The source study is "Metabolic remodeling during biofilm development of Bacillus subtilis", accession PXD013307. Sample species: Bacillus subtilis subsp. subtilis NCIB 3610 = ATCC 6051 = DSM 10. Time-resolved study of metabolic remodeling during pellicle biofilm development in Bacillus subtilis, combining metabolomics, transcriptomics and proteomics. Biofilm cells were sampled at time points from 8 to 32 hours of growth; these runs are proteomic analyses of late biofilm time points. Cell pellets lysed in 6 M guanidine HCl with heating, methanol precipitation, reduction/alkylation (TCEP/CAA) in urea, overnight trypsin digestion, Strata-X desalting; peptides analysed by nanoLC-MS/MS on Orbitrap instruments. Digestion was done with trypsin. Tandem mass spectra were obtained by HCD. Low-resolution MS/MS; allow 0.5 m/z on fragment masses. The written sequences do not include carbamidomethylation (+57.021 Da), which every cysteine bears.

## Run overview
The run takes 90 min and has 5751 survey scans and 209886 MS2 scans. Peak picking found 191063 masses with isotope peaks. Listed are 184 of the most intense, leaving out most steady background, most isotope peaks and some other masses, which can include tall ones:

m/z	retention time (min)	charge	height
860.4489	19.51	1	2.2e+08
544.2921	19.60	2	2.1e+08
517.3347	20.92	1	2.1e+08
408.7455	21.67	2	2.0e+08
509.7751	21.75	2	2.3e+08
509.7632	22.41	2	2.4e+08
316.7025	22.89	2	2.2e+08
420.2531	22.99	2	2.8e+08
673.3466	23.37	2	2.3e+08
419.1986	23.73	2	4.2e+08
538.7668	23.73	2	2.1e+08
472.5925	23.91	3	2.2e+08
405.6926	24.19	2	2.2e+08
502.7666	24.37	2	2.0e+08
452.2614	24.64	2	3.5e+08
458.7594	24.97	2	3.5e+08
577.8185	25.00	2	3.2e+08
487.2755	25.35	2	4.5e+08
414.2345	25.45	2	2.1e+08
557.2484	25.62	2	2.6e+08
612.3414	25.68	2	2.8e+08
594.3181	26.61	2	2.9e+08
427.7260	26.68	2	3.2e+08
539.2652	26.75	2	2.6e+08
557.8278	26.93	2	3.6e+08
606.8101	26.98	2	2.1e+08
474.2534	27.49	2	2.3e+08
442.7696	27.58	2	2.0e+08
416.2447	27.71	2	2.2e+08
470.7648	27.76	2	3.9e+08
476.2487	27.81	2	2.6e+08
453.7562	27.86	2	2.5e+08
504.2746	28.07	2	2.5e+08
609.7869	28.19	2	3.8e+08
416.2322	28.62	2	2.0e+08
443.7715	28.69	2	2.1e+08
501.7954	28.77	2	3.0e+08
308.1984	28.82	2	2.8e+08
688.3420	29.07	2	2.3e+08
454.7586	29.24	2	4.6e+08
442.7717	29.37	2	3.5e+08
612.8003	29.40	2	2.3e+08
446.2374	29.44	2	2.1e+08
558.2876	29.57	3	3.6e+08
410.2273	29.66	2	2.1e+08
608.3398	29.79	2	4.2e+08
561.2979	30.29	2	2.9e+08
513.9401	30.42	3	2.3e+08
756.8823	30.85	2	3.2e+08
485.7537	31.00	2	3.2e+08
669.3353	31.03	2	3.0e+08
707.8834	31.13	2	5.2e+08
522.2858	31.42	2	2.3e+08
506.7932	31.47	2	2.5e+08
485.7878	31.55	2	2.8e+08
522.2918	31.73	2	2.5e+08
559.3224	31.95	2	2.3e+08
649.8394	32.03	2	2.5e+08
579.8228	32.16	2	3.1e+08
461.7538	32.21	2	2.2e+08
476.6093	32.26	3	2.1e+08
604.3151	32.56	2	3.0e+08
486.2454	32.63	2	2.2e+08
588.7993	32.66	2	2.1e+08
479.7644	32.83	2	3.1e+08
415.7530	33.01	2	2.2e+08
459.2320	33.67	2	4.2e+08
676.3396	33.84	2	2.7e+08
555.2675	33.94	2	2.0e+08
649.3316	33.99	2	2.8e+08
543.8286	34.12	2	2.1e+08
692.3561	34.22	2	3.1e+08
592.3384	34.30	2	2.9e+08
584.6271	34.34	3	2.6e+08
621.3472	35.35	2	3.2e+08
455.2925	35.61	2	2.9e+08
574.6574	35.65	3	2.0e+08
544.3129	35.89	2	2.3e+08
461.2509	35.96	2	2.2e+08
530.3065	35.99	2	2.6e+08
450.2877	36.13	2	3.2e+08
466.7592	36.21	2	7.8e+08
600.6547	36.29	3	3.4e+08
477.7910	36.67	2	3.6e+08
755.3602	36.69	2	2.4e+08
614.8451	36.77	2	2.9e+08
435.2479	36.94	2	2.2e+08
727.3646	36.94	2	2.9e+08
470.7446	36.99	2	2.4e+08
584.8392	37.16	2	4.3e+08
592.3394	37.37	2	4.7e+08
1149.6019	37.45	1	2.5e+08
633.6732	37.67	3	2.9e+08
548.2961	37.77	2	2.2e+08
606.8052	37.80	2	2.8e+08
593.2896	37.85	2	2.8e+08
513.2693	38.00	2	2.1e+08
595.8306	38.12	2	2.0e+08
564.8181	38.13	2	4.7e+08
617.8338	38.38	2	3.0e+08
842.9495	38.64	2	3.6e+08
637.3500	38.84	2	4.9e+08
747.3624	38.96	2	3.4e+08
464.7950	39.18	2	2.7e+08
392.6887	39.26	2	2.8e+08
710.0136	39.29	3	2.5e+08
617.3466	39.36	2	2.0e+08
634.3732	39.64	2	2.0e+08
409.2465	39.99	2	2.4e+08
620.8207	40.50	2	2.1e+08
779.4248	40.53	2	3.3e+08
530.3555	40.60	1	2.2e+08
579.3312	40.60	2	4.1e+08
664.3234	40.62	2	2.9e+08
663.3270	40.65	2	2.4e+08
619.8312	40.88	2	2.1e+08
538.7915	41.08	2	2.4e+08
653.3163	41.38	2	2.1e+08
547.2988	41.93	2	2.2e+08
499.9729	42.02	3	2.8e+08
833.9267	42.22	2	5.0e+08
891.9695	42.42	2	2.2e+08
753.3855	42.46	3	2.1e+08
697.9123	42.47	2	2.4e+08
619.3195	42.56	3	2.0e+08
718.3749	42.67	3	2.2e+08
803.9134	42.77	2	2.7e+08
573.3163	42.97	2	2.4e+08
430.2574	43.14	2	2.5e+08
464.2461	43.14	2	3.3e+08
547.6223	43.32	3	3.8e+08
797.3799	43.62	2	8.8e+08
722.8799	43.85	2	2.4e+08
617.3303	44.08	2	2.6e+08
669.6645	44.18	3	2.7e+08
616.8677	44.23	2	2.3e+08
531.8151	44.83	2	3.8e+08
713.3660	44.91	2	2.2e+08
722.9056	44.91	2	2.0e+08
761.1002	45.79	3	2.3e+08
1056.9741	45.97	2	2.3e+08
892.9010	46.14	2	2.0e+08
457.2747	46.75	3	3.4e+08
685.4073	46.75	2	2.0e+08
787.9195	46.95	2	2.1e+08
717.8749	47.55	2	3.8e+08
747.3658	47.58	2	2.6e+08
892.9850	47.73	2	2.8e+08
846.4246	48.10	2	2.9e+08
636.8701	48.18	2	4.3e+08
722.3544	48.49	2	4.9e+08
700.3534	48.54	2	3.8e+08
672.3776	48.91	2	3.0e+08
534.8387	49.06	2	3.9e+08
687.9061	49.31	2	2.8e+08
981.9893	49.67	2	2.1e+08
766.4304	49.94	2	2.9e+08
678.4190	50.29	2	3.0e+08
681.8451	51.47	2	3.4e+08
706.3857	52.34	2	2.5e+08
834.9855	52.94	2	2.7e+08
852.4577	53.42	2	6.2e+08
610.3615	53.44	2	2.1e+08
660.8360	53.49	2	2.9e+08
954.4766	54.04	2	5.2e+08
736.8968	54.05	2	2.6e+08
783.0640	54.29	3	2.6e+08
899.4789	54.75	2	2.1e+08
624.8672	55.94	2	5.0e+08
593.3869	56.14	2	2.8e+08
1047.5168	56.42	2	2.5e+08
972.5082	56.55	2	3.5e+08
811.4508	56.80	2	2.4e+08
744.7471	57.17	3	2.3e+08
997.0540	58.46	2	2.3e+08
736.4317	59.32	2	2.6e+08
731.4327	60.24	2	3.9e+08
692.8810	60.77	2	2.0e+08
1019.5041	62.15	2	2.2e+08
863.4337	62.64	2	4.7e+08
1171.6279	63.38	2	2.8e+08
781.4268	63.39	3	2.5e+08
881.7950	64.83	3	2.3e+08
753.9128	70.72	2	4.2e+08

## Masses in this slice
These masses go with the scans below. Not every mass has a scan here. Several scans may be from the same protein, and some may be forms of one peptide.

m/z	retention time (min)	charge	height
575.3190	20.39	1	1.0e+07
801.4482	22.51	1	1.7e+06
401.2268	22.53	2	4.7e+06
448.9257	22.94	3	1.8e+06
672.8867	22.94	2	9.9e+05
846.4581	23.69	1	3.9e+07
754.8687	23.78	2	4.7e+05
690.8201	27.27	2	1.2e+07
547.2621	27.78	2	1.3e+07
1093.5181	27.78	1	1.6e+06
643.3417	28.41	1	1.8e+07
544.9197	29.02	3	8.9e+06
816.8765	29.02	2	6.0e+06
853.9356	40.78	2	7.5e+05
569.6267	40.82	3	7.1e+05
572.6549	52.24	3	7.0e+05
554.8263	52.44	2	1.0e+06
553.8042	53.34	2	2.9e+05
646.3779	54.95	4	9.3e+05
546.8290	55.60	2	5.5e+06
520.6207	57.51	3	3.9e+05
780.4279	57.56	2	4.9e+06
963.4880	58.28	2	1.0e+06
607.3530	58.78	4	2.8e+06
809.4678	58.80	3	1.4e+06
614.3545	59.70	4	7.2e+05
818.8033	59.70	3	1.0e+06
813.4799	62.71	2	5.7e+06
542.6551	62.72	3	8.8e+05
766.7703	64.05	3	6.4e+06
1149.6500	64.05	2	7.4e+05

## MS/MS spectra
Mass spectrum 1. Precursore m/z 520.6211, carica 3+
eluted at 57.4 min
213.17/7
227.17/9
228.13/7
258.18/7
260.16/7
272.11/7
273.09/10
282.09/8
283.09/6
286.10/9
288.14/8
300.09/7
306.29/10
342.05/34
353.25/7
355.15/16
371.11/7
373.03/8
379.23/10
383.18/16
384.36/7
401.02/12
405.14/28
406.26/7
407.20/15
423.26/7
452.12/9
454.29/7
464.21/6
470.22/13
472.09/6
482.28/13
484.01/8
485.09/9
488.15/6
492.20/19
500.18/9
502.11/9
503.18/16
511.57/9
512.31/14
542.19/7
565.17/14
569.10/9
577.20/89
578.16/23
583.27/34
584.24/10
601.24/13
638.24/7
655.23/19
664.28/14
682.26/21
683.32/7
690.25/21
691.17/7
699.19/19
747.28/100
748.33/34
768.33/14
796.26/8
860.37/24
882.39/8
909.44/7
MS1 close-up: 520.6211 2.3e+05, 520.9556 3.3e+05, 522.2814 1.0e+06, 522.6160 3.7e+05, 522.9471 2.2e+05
Shortlist: {"ESAIVTVIGLGDVMR": "very strong"}
Matched peaks: y3 (405.14), y5 (577.20), y6 (690.25), y7 (747.28), y8 (860.37), b4 (401.02), b5 (500.18), b6 (601.24), b8 2+ (407.20), b10 2+ (492.20), y4-NH3 (503.18), b4-H2O (383.18), b5-H2O (482.28), b6-H2O (583.27), b7-H2O (682.26), b7-H2O 2+ or b7-NH3 2+ (342.05), y3 isotope (406.26), y5 isotope (578.16), b6-H2O isotope (584.24), b7-H2O isotope (683.32), y6 isotope (691.17), y7 isotope (748.33)

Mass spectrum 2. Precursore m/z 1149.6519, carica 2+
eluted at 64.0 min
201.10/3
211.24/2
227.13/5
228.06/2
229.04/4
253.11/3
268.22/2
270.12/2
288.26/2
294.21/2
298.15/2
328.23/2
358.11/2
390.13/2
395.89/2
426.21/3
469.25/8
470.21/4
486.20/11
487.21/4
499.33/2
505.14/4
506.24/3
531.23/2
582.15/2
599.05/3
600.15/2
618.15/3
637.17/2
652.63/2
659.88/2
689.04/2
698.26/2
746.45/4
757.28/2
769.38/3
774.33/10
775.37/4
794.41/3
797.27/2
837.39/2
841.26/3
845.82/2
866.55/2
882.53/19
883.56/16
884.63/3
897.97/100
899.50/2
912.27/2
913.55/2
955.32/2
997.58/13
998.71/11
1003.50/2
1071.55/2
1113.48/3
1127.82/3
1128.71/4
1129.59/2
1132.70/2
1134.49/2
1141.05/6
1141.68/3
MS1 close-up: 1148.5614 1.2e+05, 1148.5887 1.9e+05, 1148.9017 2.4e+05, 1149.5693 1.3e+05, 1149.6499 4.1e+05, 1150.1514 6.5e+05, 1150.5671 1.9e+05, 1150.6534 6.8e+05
Shortlist: {"IIYDLRPMALDDLGLIPTLR": "very strong"}
Matched peaks: y2 (288.26), y4 (486.20), y7 (769.38), y8 (882.53), y9 (997.58), y16 2+ (897.97), b2 (227.13), b4 (505.14), b5 (618.15), b6 (774.33), y2-H2O (270.12), y4-NH3 (469.25), b6-NH3 (757.28), a6 (746.45), b6 isotope (775.37)

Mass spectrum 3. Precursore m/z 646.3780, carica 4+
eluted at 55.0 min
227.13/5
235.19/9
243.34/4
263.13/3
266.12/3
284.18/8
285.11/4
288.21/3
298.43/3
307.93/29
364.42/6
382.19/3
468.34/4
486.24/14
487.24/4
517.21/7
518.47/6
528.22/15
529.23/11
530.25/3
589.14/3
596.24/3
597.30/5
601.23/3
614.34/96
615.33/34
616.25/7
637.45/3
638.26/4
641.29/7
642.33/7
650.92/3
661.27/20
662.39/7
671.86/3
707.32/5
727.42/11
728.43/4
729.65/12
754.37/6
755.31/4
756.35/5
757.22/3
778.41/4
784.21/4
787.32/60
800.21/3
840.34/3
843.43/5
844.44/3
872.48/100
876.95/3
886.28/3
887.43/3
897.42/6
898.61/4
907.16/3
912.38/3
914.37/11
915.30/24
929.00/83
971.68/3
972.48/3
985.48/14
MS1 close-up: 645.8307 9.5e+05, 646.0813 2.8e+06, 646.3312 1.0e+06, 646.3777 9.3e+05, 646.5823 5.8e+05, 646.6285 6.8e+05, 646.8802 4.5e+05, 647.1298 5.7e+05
Shortlist: {"RIIYDLRPMALDDLGLIPTLRK": "very strong"}
Matched peaks: y4 (517.21), y5 (614.34), y5 2+ (307.93), y6 (727.42), y8 (897.42), b5 (661.27), b11 2+ (671.86), b12 2+ (729.65), b13 2+ (787.32), b14 2+ (843.43), b16 2+ (929.00), b17 2+ (985.48), y5-NH3 (597.30), b4-H2O (528.22), b6-H2O (756.35), y5 isotope (615.33), b5 isotope (662.39), y6 isotope (728.43), y8 isotope (898.61)

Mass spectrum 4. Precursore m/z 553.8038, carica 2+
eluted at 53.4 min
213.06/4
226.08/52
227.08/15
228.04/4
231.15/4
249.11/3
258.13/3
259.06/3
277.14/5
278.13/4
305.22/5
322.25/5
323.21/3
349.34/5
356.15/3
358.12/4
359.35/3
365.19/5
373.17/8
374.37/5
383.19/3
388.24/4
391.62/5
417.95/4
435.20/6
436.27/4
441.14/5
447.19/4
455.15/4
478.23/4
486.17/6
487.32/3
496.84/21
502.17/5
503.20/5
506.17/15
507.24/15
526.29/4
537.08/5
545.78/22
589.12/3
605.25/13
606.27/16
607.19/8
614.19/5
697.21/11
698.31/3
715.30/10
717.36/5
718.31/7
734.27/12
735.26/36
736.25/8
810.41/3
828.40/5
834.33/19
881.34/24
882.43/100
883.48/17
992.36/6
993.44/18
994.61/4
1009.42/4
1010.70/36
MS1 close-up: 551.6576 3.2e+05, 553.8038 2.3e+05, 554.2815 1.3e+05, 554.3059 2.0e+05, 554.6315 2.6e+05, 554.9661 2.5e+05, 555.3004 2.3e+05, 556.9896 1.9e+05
Shortlist: {"PQFEVALFR": "very strong"}
Matched peaks: y3 (435.20), y4 (506.17), y5 (605.25), y6 (734.27), y7 (881.34), y7 2+ (441.14), y8 (1009.42), b2 (226.08), b3 (373.17), b4 (502.17), y6-NH3 (717.36), b3-NH3 (356.15)

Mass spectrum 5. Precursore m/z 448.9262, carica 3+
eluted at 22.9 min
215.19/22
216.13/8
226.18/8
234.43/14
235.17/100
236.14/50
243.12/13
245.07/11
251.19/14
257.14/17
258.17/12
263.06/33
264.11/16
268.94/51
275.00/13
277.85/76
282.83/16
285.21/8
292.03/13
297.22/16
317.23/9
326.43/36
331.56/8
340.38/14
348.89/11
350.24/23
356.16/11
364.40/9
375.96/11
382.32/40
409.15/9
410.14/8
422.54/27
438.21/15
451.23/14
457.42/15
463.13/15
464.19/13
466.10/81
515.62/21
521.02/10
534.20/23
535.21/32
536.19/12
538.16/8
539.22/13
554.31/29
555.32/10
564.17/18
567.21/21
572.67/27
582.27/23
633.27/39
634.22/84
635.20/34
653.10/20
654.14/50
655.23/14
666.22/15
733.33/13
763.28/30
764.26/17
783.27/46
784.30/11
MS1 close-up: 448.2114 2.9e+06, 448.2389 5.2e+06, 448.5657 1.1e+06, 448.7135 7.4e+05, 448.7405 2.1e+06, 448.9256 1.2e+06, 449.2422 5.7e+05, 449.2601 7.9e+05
Shortlist: {"RKPSLPVEYQK": "very strong"}
Matched peaks: y2 (275.00), y3 (438.21), y4 (567.21), y5 (666.22), y6 (763.28), b2 (285.21), b4 2+ (235.17), b5 (582.27), b6 2+ (340.38), b4-H2O (451.23), a2 or y2-H2O (257.14), y6 2+ or b3 (382.32), y6 isotope (764.26)

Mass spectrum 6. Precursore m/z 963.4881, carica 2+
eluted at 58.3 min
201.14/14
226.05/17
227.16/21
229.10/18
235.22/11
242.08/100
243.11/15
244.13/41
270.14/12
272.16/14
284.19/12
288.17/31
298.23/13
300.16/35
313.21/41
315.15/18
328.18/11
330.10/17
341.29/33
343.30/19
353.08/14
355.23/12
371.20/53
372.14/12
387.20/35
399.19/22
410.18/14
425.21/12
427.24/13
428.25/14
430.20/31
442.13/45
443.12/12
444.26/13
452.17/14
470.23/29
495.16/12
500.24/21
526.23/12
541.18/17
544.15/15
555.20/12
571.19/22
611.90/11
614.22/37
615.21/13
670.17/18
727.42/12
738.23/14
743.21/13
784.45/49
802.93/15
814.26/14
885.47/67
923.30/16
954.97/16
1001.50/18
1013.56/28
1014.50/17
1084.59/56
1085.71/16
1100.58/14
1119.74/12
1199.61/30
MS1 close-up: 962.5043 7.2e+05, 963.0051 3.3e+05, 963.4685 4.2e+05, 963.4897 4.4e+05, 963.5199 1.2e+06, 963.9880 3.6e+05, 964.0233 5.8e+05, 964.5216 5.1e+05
Shortlist: {"ILNSLEGYIDTYNPWK": "very strong"}
Matched peaks: y3 (430.20), y4 (544.15), y7 (923.30), y9 (1199.61), b2 (227.16), b3 (341.29), b4 (428.25), b5 (541.18), b6 (670.17), b7 (727.42), y2-H2O (315.15), y4-H2O (526.23), b4-H2O (410.18), b10-H2O (1100.58), a3 (313.21)

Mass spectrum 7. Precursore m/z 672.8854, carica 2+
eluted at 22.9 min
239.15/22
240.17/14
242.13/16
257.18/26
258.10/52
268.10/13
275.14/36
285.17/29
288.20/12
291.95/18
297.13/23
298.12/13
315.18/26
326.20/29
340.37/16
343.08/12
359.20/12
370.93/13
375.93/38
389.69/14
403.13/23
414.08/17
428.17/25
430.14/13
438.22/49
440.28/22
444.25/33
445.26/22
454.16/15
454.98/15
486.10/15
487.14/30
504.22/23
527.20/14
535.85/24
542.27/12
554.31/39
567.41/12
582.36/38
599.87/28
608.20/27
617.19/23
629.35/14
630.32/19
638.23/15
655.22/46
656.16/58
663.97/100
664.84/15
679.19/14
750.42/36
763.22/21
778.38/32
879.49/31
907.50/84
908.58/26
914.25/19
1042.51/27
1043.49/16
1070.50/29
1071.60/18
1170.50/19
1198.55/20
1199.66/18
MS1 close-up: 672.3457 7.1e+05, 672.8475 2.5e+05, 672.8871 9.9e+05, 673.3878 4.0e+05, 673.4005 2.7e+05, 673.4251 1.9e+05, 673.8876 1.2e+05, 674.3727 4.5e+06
The same neutral mass as scan 5, in a different charge state and at about the same time. The peaks in common include scan 5's b2, b5, b6 2+, y2, y3 and y6.
Shortlist: {"RKPSLPVEYQK": "very strong"}
Matched peaks: y2 (275.14), y3 (438.22), y6 (763.22), b2 (285.17), b5 (582.36), b6 2+ (340.37), b7 (778.38), b8 (907.50), b9 (1070.50), b10 (1198.55), y2-NH3 (258.10), b2-NH3 (268.10), a2 or y2-H2O (257.18), prec-H2O 2+ (663.97), b8 isotope (908.58), b9 isotope (1071.60), b10 isotope (1199.66)

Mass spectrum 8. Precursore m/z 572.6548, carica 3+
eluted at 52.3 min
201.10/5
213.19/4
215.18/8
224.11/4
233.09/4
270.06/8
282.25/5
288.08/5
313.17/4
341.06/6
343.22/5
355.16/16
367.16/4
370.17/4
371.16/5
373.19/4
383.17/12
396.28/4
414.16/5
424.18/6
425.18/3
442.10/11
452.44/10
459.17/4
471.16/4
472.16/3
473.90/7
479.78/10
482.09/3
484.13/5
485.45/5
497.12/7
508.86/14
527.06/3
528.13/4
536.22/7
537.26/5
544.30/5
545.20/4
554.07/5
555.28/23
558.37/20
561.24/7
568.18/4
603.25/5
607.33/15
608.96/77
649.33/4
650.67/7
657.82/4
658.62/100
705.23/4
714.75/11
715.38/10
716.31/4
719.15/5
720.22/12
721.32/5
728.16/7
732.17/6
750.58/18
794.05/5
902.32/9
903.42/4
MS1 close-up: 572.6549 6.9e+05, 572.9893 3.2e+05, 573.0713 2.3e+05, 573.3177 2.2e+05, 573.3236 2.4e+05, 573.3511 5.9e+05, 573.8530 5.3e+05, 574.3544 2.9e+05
Shortlist: {"ESAIVTVIGLGDVMRR": "very strong"}
Matched peaks: y4 (561.24), y8 2+ (452.44), y9 2+ (508.86), y10 2+ (558.37), y11 2+ (608.96), y12 2+ (658.62), y13 2+ (714.75), y14 2+ (750.58), y15 2+ (794.05), b3 (288.08), b3-H2O (270.06), b4-H2O (383.17)

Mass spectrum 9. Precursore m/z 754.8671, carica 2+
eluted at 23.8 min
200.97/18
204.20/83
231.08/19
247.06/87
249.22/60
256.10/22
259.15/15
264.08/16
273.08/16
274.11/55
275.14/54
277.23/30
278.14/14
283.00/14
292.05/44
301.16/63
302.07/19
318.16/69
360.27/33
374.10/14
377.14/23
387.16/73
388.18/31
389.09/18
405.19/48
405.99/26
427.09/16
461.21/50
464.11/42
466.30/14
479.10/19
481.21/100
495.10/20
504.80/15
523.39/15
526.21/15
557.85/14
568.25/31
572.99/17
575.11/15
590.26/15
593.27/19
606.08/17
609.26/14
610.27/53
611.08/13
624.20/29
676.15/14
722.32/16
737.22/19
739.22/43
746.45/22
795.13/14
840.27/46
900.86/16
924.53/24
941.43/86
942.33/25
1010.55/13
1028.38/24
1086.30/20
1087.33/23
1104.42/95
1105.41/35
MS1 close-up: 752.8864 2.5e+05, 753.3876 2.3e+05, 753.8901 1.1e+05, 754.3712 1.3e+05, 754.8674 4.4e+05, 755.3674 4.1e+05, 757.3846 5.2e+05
Shortlist: {"KYLYTTEEYNGK": "very strong"}
Matched peaks: y2 (204.20), y3 (318.16), y4 (481.21), y5 (610.27), y6 (739.22), y7 (840.27), y8 (941.43), y9 (1104.42), y10 2+ (609.26), b2 (292.05), b3 (405.19), b4 (568.25), b8 (1028.38), b2-H2O (274.11), b3-H2O (387.16), a2 (264.08), a3 (377.14), y5 isotope (611.08), y8 isotope (942.33), y9 isotope (1105.41)

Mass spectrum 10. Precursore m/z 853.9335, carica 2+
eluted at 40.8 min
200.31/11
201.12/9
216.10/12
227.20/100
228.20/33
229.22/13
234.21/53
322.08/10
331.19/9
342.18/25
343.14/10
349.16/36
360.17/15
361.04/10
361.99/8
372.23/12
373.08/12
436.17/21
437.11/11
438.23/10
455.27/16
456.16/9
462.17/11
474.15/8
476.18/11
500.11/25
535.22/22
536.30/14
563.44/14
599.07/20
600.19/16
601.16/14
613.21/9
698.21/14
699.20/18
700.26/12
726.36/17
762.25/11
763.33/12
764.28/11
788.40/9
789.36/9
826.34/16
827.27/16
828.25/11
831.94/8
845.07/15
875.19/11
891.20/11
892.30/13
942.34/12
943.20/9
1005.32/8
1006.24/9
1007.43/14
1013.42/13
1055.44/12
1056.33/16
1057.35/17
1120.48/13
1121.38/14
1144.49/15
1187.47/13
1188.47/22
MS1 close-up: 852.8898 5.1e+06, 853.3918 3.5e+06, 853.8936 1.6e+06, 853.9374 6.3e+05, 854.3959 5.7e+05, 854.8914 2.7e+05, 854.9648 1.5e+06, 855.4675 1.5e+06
Shortlist: {"ERVDLLEGTMTIDSK": "very strong"}
Matched peaks: y2 (234.21), y3 (349.16), y4 (462.17), y5 (563.44), b4 (500.11), b5 (613.21), b6 (726.36), b9 (1013.42), b10 (1144.49), y2-H2O (216.10), y3-H2O (331.19), prec-H2O 2+ (845.07)

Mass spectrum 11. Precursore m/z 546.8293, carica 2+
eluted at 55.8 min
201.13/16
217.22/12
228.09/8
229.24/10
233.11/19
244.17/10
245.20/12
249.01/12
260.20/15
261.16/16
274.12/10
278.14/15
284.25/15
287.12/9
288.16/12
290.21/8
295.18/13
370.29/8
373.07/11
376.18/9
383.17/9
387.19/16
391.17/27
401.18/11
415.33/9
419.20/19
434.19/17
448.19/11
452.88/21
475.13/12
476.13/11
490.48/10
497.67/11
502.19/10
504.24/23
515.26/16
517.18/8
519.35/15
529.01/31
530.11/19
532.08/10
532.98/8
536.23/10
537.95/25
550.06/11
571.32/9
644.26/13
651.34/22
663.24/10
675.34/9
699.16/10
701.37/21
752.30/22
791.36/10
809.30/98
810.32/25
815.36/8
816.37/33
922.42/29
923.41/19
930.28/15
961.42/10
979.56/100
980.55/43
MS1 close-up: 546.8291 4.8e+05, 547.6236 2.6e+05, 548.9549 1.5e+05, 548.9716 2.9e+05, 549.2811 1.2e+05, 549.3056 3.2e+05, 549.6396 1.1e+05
Shortlist: {"IGLGTFIMIK": "very strong"}
Matched peaks: y2 (260.20), y3 (391.17), y4 (504.24), y5 (651.34), y6 (752.30), y7 (809.30), y8 (922.42), y9 (979.56), b3 (284.25), y3-H2O (373.07), b6-H2O (571.32), b8-H2O (815.36), prec-H2O 2+ (537.95), y7 isotope (810.32), y8 isotope (923.41), y9 isotope (980.55)

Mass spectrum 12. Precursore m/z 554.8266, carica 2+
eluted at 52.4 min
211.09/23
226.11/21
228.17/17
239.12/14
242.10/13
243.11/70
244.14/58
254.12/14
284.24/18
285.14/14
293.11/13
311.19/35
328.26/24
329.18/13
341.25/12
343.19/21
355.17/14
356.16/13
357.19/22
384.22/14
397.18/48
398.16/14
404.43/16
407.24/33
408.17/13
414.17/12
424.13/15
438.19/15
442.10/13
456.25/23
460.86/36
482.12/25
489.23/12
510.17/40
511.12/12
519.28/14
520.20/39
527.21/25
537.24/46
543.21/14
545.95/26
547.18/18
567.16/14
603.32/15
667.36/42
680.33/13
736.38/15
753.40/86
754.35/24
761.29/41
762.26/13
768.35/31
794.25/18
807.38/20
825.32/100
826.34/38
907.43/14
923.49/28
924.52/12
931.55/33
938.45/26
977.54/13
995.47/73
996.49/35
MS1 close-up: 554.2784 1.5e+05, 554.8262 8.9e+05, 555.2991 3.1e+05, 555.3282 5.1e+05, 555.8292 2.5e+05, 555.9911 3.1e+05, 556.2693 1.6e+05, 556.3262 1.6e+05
Against scan 11, the neutral mass is about 15.99 Da heavier. The peaks in common include scan 11's b3. Shifted by that mass: scan 11's y3 to 407.24, y4 to 520.20, y5 to 667.36, y6 to 768.35, y7 to 825.32.
Shortlist: {"IGLGTFIM[Oxidation]IK": "very strong"}
Matched peaks: y3 (407.24), y4 (520.20), y5 (667.36), y6 (768.35), y7 (825.32), y8 (938.45), y9 (995.47), b3 (284.24), b4 (341.25), b5 (442.10), y2-H2O (242.10), y2-NH3 (243.11), y7-H2O (807.38), b5-H2O (424.13), a5 (414.17), prec-H2O 2+ (545.95), y3 isotope (408.17), y7 isotope (826.34), y9 isotope (996.49)

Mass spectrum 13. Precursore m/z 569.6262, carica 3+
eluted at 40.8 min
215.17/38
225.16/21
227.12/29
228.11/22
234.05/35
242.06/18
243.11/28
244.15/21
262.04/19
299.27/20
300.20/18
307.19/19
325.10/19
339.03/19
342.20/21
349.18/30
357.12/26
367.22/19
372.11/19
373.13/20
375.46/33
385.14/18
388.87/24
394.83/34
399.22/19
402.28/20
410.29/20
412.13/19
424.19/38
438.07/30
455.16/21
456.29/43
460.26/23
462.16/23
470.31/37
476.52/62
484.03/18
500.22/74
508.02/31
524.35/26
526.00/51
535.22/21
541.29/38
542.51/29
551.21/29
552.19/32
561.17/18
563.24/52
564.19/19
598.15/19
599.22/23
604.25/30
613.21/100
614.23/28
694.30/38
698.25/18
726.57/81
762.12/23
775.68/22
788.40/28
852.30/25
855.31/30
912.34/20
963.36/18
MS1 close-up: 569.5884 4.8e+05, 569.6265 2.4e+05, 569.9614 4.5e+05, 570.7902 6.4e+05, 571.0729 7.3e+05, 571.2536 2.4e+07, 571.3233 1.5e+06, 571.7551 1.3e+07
Same neutral mass as scan 10, at another charge and at about the same time. Shared peaks include that scan's b4, b5, y2, y3, y4 and y5.
Shortlist: {"ERVDLLEGTMTIDSK": "very strong"}
Matched peaks: y2 (234.05), y3 (349.18), y4 (462.16), y5 (563.24), y6 (694.30), y8 (852.30), y11 2+ (604.25), b3 (385.14), b4 (500.22), b5 (613.21), b5 2+ (307.19), b7 (855.31), b8 (912.34), b3-H2O (367.22), a3 (357.12), y5 isotope (564.19), b5 isotope (614.23)

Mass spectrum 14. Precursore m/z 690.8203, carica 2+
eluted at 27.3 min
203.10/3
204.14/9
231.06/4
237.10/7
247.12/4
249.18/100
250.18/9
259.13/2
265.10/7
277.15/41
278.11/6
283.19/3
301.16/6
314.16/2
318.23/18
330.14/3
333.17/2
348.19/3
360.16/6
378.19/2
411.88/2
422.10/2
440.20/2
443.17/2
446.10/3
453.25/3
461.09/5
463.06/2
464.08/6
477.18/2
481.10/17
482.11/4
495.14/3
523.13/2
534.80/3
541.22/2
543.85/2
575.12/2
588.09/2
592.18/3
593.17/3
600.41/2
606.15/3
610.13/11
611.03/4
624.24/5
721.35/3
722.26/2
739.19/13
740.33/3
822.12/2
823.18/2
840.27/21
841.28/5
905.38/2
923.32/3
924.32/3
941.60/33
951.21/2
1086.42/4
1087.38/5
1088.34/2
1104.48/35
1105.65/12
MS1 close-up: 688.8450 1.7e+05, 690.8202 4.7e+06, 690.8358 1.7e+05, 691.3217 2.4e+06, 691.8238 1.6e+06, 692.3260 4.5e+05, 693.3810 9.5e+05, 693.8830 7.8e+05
Against scan 9, this peptide measures about 128.09 Da lighter. Recurring here: that scan's y2, y3, y4, y5, y6, y7, y8 and y9. Moved by the same mass: scan 9's b3 to 277.15 (b2 here), b4 to 440.20 (b3 here).
Shortlist: {"YLYTTEEYNGK": "very strong"}
Matched peaks: y2 (204.14), y3 (318.23), y4 (481.10), y5 (610.13), y6 (739.19), y7 (840.27), y8 (941.60), y9 (1104.48), b2 (277.15), b3 (440.20), b4 (541.22), y3-NH3 (301.16), y5-H2O (592.18), y6-H2O (721.35), y8-H2O (923.32), y9-H2O (1086.42), y9-NH3 (1087.38), b2-H2O (259.13), b3-H2O (422.10), b4-H2O (523.13), b5-H2O (624.24), a2 (249.18), y4 isotope (482.11), y5 isotope (611.03), y6 isotope (740.33), y7 isotope (841.28), y9-NH3 isotope (1088.34), y9 isotope (1105.65)

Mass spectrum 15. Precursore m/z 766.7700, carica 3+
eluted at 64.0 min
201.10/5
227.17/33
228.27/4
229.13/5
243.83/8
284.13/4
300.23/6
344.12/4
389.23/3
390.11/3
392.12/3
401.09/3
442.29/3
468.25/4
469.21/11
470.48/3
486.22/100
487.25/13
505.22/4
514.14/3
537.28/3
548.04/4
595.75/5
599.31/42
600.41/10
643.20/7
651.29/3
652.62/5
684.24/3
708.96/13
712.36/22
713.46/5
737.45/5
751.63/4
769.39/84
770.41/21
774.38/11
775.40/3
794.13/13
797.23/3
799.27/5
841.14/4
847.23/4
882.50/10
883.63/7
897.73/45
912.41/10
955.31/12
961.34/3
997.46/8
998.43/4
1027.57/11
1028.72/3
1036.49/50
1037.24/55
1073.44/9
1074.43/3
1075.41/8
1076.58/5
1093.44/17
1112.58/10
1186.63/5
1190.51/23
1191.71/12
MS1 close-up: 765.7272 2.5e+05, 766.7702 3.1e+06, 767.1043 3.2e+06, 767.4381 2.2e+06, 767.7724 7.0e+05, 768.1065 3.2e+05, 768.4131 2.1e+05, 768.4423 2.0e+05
Same neutral mass as scan 2, in a different charge state and at about the same time. Shared peaks include scan 2's b2, b4, b6, y4, y7, y8 and y16 2+.
Shortlist: {"IIYDLRPMALDDLGLIPTLR": "very strong"}
Matched peaks: y3 (389.23), y4 (486.22), y5 (599.31), y5 2+ (300.23), y6 (712.36), y7 (769.39), y8 (882.50), y10 (1112.58), y16 2+ (897.73), y18 2+ (1036.49), y19 2+ (1093.44), b2 (227.17), b4 (505.22), b6 (774.38), b9 (1073.44), b9 2+ (537.28), b10 (1186.63), b11 2+ (651.29), b12 2+ (708.96), b14 2+ (794.13), y4-H2O (468.25), y4-NH3 (469.21), y18-H2O 2+ (1027.57), y17 2+ or b17 2+ (955.31), y4 isotope (487.25), y5 isotope (600.41), y6 isotope (713.46), y7 isotope (770.41), b6 isotope (775.40), y8 isotope (883.63), b9 isotope (1074.43)

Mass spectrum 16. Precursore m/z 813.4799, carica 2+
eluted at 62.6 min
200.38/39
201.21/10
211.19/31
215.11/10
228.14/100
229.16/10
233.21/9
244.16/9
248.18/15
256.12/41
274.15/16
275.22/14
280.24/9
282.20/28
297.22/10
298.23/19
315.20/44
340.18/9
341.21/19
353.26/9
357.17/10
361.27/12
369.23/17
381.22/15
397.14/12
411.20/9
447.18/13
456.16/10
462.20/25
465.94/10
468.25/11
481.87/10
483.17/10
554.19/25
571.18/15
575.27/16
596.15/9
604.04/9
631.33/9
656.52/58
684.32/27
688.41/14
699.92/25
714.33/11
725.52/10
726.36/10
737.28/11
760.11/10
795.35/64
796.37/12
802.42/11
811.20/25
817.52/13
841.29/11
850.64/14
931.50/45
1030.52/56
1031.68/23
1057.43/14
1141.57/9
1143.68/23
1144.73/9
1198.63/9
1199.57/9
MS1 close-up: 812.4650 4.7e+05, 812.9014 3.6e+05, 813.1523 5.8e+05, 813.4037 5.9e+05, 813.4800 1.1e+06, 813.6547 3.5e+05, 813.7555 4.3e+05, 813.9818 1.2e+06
Shortlist: {"NISPAIVNELITLTK": "very strong"}
Matched peaks: y2 (248.18), y3 (361.27), y4 (462.20), y5 (575.27), y6 (688.41), y7 (817.52), y8 (931.50), y9 (1030.52), y10 (1143.68), y12 2+ (656.52), y13 2+ (699.92), b2 (228.14), b3 (315.20), b5 (483.17), b6 (596.15), b2-NH3 (211.19), b3-H2O (297.22), b3-NH3 (298.23), a2 (200.38), y9 isotope (1031.68), y10 isotope (1144.73)

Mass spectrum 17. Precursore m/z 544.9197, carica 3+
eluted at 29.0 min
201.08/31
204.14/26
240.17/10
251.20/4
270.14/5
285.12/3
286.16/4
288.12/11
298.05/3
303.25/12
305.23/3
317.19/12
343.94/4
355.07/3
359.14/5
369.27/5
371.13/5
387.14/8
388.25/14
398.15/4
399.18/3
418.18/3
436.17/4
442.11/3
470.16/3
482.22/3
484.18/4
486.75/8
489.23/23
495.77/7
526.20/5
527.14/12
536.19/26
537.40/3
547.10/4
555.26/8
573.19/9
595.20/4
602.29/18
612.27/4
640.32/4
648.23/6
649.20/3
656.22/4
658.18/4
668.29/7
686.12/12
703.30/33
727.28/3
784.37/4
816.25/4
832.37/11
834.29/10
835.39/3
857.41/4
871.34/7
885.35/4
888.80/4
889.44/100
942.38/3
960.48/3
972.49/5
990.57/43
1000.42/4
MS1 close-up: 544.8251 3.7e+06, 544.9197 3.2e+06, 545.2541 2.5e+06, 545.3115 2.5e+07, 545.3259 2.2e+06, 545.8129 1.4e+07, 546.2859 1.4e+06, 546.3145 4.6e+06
Shortlist: {"IHFQCIGETEDQR": "strong"}
Matched peaks: y2 (303.25), y3 (418.18), y4 (547.10), y5 (648.23), y7 (834.29), b2 (251.20), b3 (398.15), b4 (526.20), b5 (686.12), y2-H2O (285.12), b5-H2O (668.29), y5 isotope (649.20), y7 isotope (835.39)

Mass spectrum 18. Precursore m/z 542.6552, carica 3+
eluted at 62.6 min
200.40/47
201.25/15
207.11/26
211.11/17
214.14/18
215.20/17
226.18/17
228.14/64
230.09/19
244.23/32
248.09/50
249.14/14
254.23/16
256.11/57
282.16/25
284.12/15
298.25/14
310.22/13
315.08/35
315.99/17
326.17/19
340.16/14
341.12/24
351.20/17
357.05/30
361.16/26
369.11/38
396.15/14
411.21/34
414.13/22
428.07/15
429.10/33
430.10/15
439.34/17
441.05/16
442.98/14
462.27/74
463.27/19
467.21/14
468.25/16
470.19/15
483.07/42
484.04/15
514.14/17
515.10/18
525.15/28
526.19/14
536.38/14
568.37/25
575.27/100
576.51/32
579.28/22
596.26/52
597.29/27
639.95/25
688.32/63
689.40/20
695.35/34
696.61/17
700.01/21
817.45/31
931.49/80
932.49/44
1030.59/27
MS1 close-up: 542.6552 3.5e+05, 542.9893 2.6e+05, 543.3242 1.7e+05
Same neutral mass as scan 16, at another charge and at about the same time. Shared peaks include that scan's y3, y4, y5, y6, y7, y8, y9 and y13 2+.
Shortlist: {"NISPAIVNELITLTK": "very strong"}
Matched peaks: y2 (248.09), y3 (361.16), y4 (462.27), y5 (575.27), y6 (688.32), y7 (817.45), y8 (931.49), y9 (1030.59), y13 2+ (700.01), b2 (228.14), b3 (315.08), b5 (483.07), b6 (596.26), b7 (695.35), b9 2+ (470.19), y2-H2O (230.09), b6-NH3 (579.28), b8-H2O 2+ (396.15), y4 isotope (463.27), b5 isotope (484.04), b6 isotope (597.29), y6 isotope (689.40), y8 isotope (932.49)

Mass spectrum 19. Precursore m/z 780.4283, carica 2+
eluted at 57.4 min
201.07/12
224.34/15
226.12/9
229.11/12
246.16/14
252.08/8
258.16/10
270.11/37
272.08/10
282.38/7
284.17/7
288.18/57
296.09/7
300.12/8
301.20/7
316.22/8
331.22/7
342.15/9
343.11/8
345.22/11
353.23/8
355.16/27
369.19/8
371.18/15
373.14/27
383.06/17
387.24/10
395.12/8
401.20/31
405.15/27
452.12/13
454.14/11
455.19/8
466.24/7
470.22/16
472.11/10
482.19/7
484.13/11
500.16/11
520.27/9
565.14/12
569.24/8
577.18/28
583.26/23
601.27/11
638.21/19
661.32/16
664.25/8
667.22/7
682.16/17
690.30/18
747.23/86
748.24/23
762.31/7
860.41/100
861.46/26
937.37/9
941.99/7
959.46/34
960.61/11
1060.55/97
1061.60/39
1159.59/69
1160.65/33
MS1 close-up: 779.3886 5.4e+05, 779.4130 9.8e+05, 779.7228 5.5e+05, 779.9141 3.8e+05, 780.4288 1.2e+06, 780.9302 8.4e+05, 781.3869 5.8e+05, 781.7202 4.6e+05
Same neutral mass as scan 1, at another charge and at about the same time. Recurring here: scan 1's b4, b5, b6, y3, y5, y6, y7 and y8.
Shortlist: {"ESAIVTVIGLGDVMR": "very strong"}
Matched peaks: y3 (405.15), y4 (520.27), y5 (577.18), y6 (690.30), y7 (747.23), y8 (860.41), y9 (959.46), y10 (1060.55), y11 (1159.59), b4 (401.20), b5 (500.16), b6 (601.27), y3-H2O (387.24), b3-H2O (270.11), b4-H2O (383.06), b5-H2O (482.19), b6-H2O (583.26), a4 (373.14), b3 or y2-H2O (288.18), y7 isotope (748.24), y8 isotope (861.46), y9 isotope (960.61), y10 isotope (1061.60), y11 isotope (1160.65)

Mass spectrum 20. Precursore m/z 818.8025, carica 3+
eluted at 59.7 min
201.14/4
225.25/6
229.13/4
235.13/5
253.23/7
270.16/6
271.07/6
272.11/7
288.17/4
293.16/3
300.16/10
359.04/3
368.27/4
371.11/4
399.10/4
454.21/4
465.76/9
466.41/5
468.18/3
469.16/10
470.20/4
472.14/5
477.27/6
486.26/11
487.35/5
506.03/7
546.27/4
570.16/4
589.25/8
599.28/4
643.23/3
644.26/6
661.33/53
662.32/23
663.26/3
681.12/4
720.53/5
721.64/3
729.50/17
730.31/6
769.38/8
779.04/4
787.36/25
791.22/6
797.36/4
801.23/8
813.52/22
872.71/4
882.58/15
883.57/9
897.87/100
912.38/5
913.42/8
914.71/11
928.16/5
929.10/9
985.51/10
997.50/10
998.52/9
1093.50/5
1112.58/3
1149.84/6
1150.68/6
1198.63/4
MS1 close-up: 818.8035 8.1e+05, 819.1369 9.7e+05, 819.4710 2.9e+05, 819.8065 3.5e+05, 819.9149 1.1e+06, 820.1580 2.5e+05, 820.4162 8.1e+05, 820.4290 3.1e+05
Relative to scan 3, the neutral mass is about 128.10 Da lighter. Shared peaks include that scan's b5, b12 2+, b13 2+ and b17 2+. Shifted by that mass: scan 3's y5 to 486.26 (y4 here), y6 to 599.28 (y5 here), y8 to 769.38 (y7 here).
Shortlist: {"RIIYDLRPMALDDLGLIPTLR": "very strong"}
Matched peaks: y2 (288.17), y4 (486.26), y5 (599.28), y5 2+ (300.16), y7 (769.38), y8 (882.58), y9 (997.50), y10 (1112.58), y16 2+ (897.87), y20 2+ (1149.84), b4 (546.27), b5 (661.33), b7 2+ (465.76), b12 2+ (729.50), b13 2+ (787.36), b17 2+ (985.51), y4-NH3 (469.16), b5-NH3 (644.26), y4-NH3 isotope (470.20), y4 isotope (487.35), b5 isotope (662.32), y8 isotope (883.57)

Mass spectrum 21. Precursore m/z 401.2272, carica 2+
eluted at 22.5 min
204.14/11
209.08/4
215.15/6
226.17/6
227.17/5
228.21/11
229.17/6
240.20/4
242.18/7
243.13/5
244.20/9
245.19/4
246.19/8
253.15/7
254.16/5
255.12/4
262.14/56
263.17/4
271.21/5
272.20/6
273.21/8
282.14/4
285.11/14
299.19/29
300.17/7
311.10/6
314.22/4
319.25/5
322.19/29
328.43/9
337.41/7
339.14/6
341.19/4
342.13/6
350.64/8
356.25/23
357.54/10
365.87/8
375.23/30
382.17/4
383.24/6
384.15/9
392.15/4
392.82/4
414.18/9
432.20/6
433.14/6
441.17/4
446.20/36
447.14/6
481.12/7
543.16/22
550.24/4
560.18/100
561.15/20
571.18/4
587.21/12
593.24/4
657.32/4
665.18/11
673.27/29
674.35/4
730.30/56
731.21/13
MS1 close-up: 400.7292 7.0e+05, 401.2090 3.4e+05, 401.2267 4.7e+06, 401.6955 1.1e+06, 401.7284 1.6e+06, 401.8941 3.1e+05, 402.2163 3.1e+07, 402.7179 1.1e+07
Shortlist: {"AGINAIDK": "very strong"}
Matched peaks: y2 (262.14), y3 (375.23), y4 (446.20), y5 (560.18), y6 (673.27), y7 (730.30), b3 (242.18), b4 (356.25), y5-NH3 (543.16), b4-NH3 (339.14), y4 isotope (447.14), y5 isotope (561.15), y6 isotope (674.35), y7 isotope (731.21)

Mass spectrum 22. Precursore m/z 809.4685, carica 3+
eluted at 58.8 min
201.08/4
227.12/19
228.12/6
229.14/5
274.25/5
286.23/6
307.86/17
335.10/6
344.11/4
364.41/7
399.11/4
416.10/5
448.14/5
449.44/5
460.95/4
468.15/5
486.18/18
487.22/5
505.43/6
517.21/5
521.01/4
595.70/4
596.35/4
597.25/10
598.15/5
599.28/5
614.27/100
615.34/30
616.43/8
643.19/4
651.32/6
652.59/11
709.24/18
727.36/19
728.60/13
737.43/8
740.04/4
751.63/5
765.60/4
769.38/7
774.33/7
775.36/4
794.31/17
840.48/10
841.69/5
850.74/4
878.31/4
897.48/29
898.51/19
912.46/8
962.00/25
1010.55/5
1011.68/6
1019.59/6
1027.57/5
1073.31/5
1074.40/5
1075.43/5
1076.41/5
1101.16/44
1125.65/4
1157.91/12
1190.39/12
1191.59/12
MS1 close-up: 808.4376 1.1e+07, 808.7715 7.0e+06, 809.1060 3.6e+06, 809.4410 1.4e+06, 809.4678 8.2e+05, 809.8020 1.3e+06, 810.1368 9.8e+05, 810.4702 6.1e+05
Relative to scan 2, the neutral mass is about 128.09 Da heavier. Shared peaks include scan 2's b2 and b6. Shifted by that mass, divided by the ion's charge: that scan's y4 to 614.27 (y5 here), y7 to 897.48 (y8 here), y8 to 1010.55 (y9 here), y9 to 1125.65 (y10 here), y16 2+ to 962.00 (y17 2+ here).
Shortlist: {"IIYDLRPMALDDLGLIPTLRK": "very strong"}
Matched peaks: y4 (517.21), y5 (614.27), y5 2+ (307.86), y6 (727.36), y7 (840.48), y8 (897.48), y9 (1010.55), y10 (1125.65), y17 2+ (962.00), b2 (227.12), b6 (774.33), b11 2+ (651.32), b12 2+ (709.24), b14 2+ (794.31), y5-H2O (596.35), y5-NH3 (597.25), y5-NH3 isotope (598.15), y5 isotope (615.34), b6 isotope (775.36), y8 isotope (898.51)

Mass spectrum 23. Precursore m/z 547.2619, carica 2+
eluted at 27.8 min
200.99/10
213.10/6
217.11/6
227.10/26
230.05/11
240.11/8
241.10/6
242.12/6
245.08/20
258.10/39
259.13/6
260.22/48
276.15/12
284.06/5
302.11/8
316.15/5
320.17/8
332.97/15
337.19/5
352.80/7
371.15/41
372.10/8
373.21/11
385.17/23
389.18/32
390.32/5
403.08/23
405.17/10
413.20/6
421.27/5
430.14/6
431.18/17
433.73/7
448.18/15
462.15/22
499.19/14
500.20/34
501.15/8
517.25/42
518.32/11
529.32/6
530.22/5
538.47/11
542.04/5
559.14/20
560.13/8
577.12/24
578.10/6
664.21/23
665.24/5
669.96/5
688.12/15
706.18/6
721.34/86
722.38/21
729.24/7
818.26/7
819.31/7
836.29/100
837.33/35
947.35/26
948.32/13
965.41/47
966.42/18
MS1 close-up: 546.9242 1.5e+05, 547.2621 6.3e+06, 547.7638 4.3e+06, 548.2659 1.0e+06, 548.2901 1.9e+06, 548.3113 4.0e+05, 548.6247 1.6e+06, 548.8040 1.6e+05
Shortlist: {"GAEDGFQEIK": "very strong"}
Matched peaks: y2 (260.22), y3 (389.18), y4 (517.25), y5 (664.21), y6 (721.34), y7 (836.29), y8 (965.41), b3 (258.10), b4 (373.21), b5 (430.14), b6 (577.12), b9 (947.35), y2-H2O (242.12), y3-H2O (371.15), y4-H2O (499.19), y4-NH3 (500.20), y7-H2O (818.26), b3-H2O (240.11), b6-H2O (559.14), b7-NH3 (688.12), a3 (230.05), prec-H2O 2+ (538.47), y3 isotope (390.32), y4-NH3 isotope (501.15), y4 isotope (518.32), b6-H2O isotope (560.13), b6 isotope (578.10), y5 isotope (665.24), y6 isotope (722.38), y7 isotope (837.33), b9 isotope (948.32), y8 isotope (966.42)

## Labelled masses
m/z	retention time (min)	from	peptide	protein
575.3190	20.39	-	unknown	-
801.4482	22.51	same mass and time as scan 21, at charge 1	AGINAIDK	artQ
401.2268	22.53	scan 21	AGINAIDK	artQ
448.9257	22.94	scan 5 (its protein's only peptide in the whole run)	RKPSLPVEYQK	yxeG (rests on one peptide)
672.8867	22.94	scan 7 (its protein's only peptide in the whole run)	RKPSLPVEYQK	yxeG (rests on one peptide)
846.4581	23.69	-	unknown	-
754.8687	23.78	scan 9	KYLYTTEEYNGK	degS
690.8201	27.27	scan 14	YLYTTEEYNGK	degS
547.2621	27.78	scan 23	GAEDGFQEIK	degS
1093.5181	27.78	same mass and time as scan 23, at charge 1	GAEDGFQEIK	degS
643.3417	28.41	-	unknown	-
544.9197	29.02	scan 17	IHFQCIGETEDQR	degS
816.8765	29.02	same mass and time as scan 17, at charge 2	IHFQCIGETEDQR	degS
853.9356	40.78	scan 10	ERVDLLEGTMTIDSK	degS
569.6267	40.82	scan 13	ERVDLLEGTMTIDSK	degS
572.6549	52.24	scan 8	ESAIVTVIGLGDVMRR	artQ
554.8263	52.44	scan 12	IGLGTFIM[Oxidation]IK	degS
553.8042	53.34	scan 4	PQFEVALFR	degS
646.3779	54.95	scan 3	RIIYDLRPMALDDLGLIPTLRK	degS
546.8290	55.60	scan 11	IGLGTFIMIK	degS
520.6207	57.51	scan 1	ESAIVTVIGLGDVMR	artQ
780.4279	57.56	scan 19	ESAIVTVIGLGDVMR	artQ
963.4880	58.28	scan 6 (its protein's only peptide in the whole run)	ILNSLEGYIDTYNPWK	sdpB (rests on one peptide)
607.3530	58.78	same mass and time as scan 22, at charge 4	IIYDLRPMALDDLGLIPTLRK	degS
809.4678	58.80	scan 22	IIYDLRPMALDDLGLIPTLRK	degS
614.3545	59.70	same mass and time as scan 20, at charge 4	RIIYDLRPMALDDLGLIPTLR	degS
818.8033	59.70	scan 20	RIIYDLRPMALDDLGLIPTLR	degS
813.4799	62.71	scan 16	NISPAIVNELITLTK	artQ
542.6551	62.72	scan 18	NISPAIVNELITLTK	artQ
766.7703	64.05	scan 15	IIYDLRPMALDDLGLIPTLR	degS
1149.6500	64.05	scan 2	IIYDLRPMALDDLGLIPTLR	degS

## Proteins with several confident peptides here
- Scans 1, 8, 16, 18, 19 and 21: 4 peptides of Arginine transport system permease protein ArtQ (artQ, P54536). These scans cover residues 110-117 and 145-175 of its 219 residues.
- Scans 2, 3, 4, 9, 10, 11, 12, 13, 14, 15, 17, 20, 22 and 23: 11 peptides of Signal transduction histidine-protein kinase/phosphatase DegS (degS, P13799). These scans cover residues 214-223, 238-270, 273-285, 288-296 and 356-380 of its 385 residues.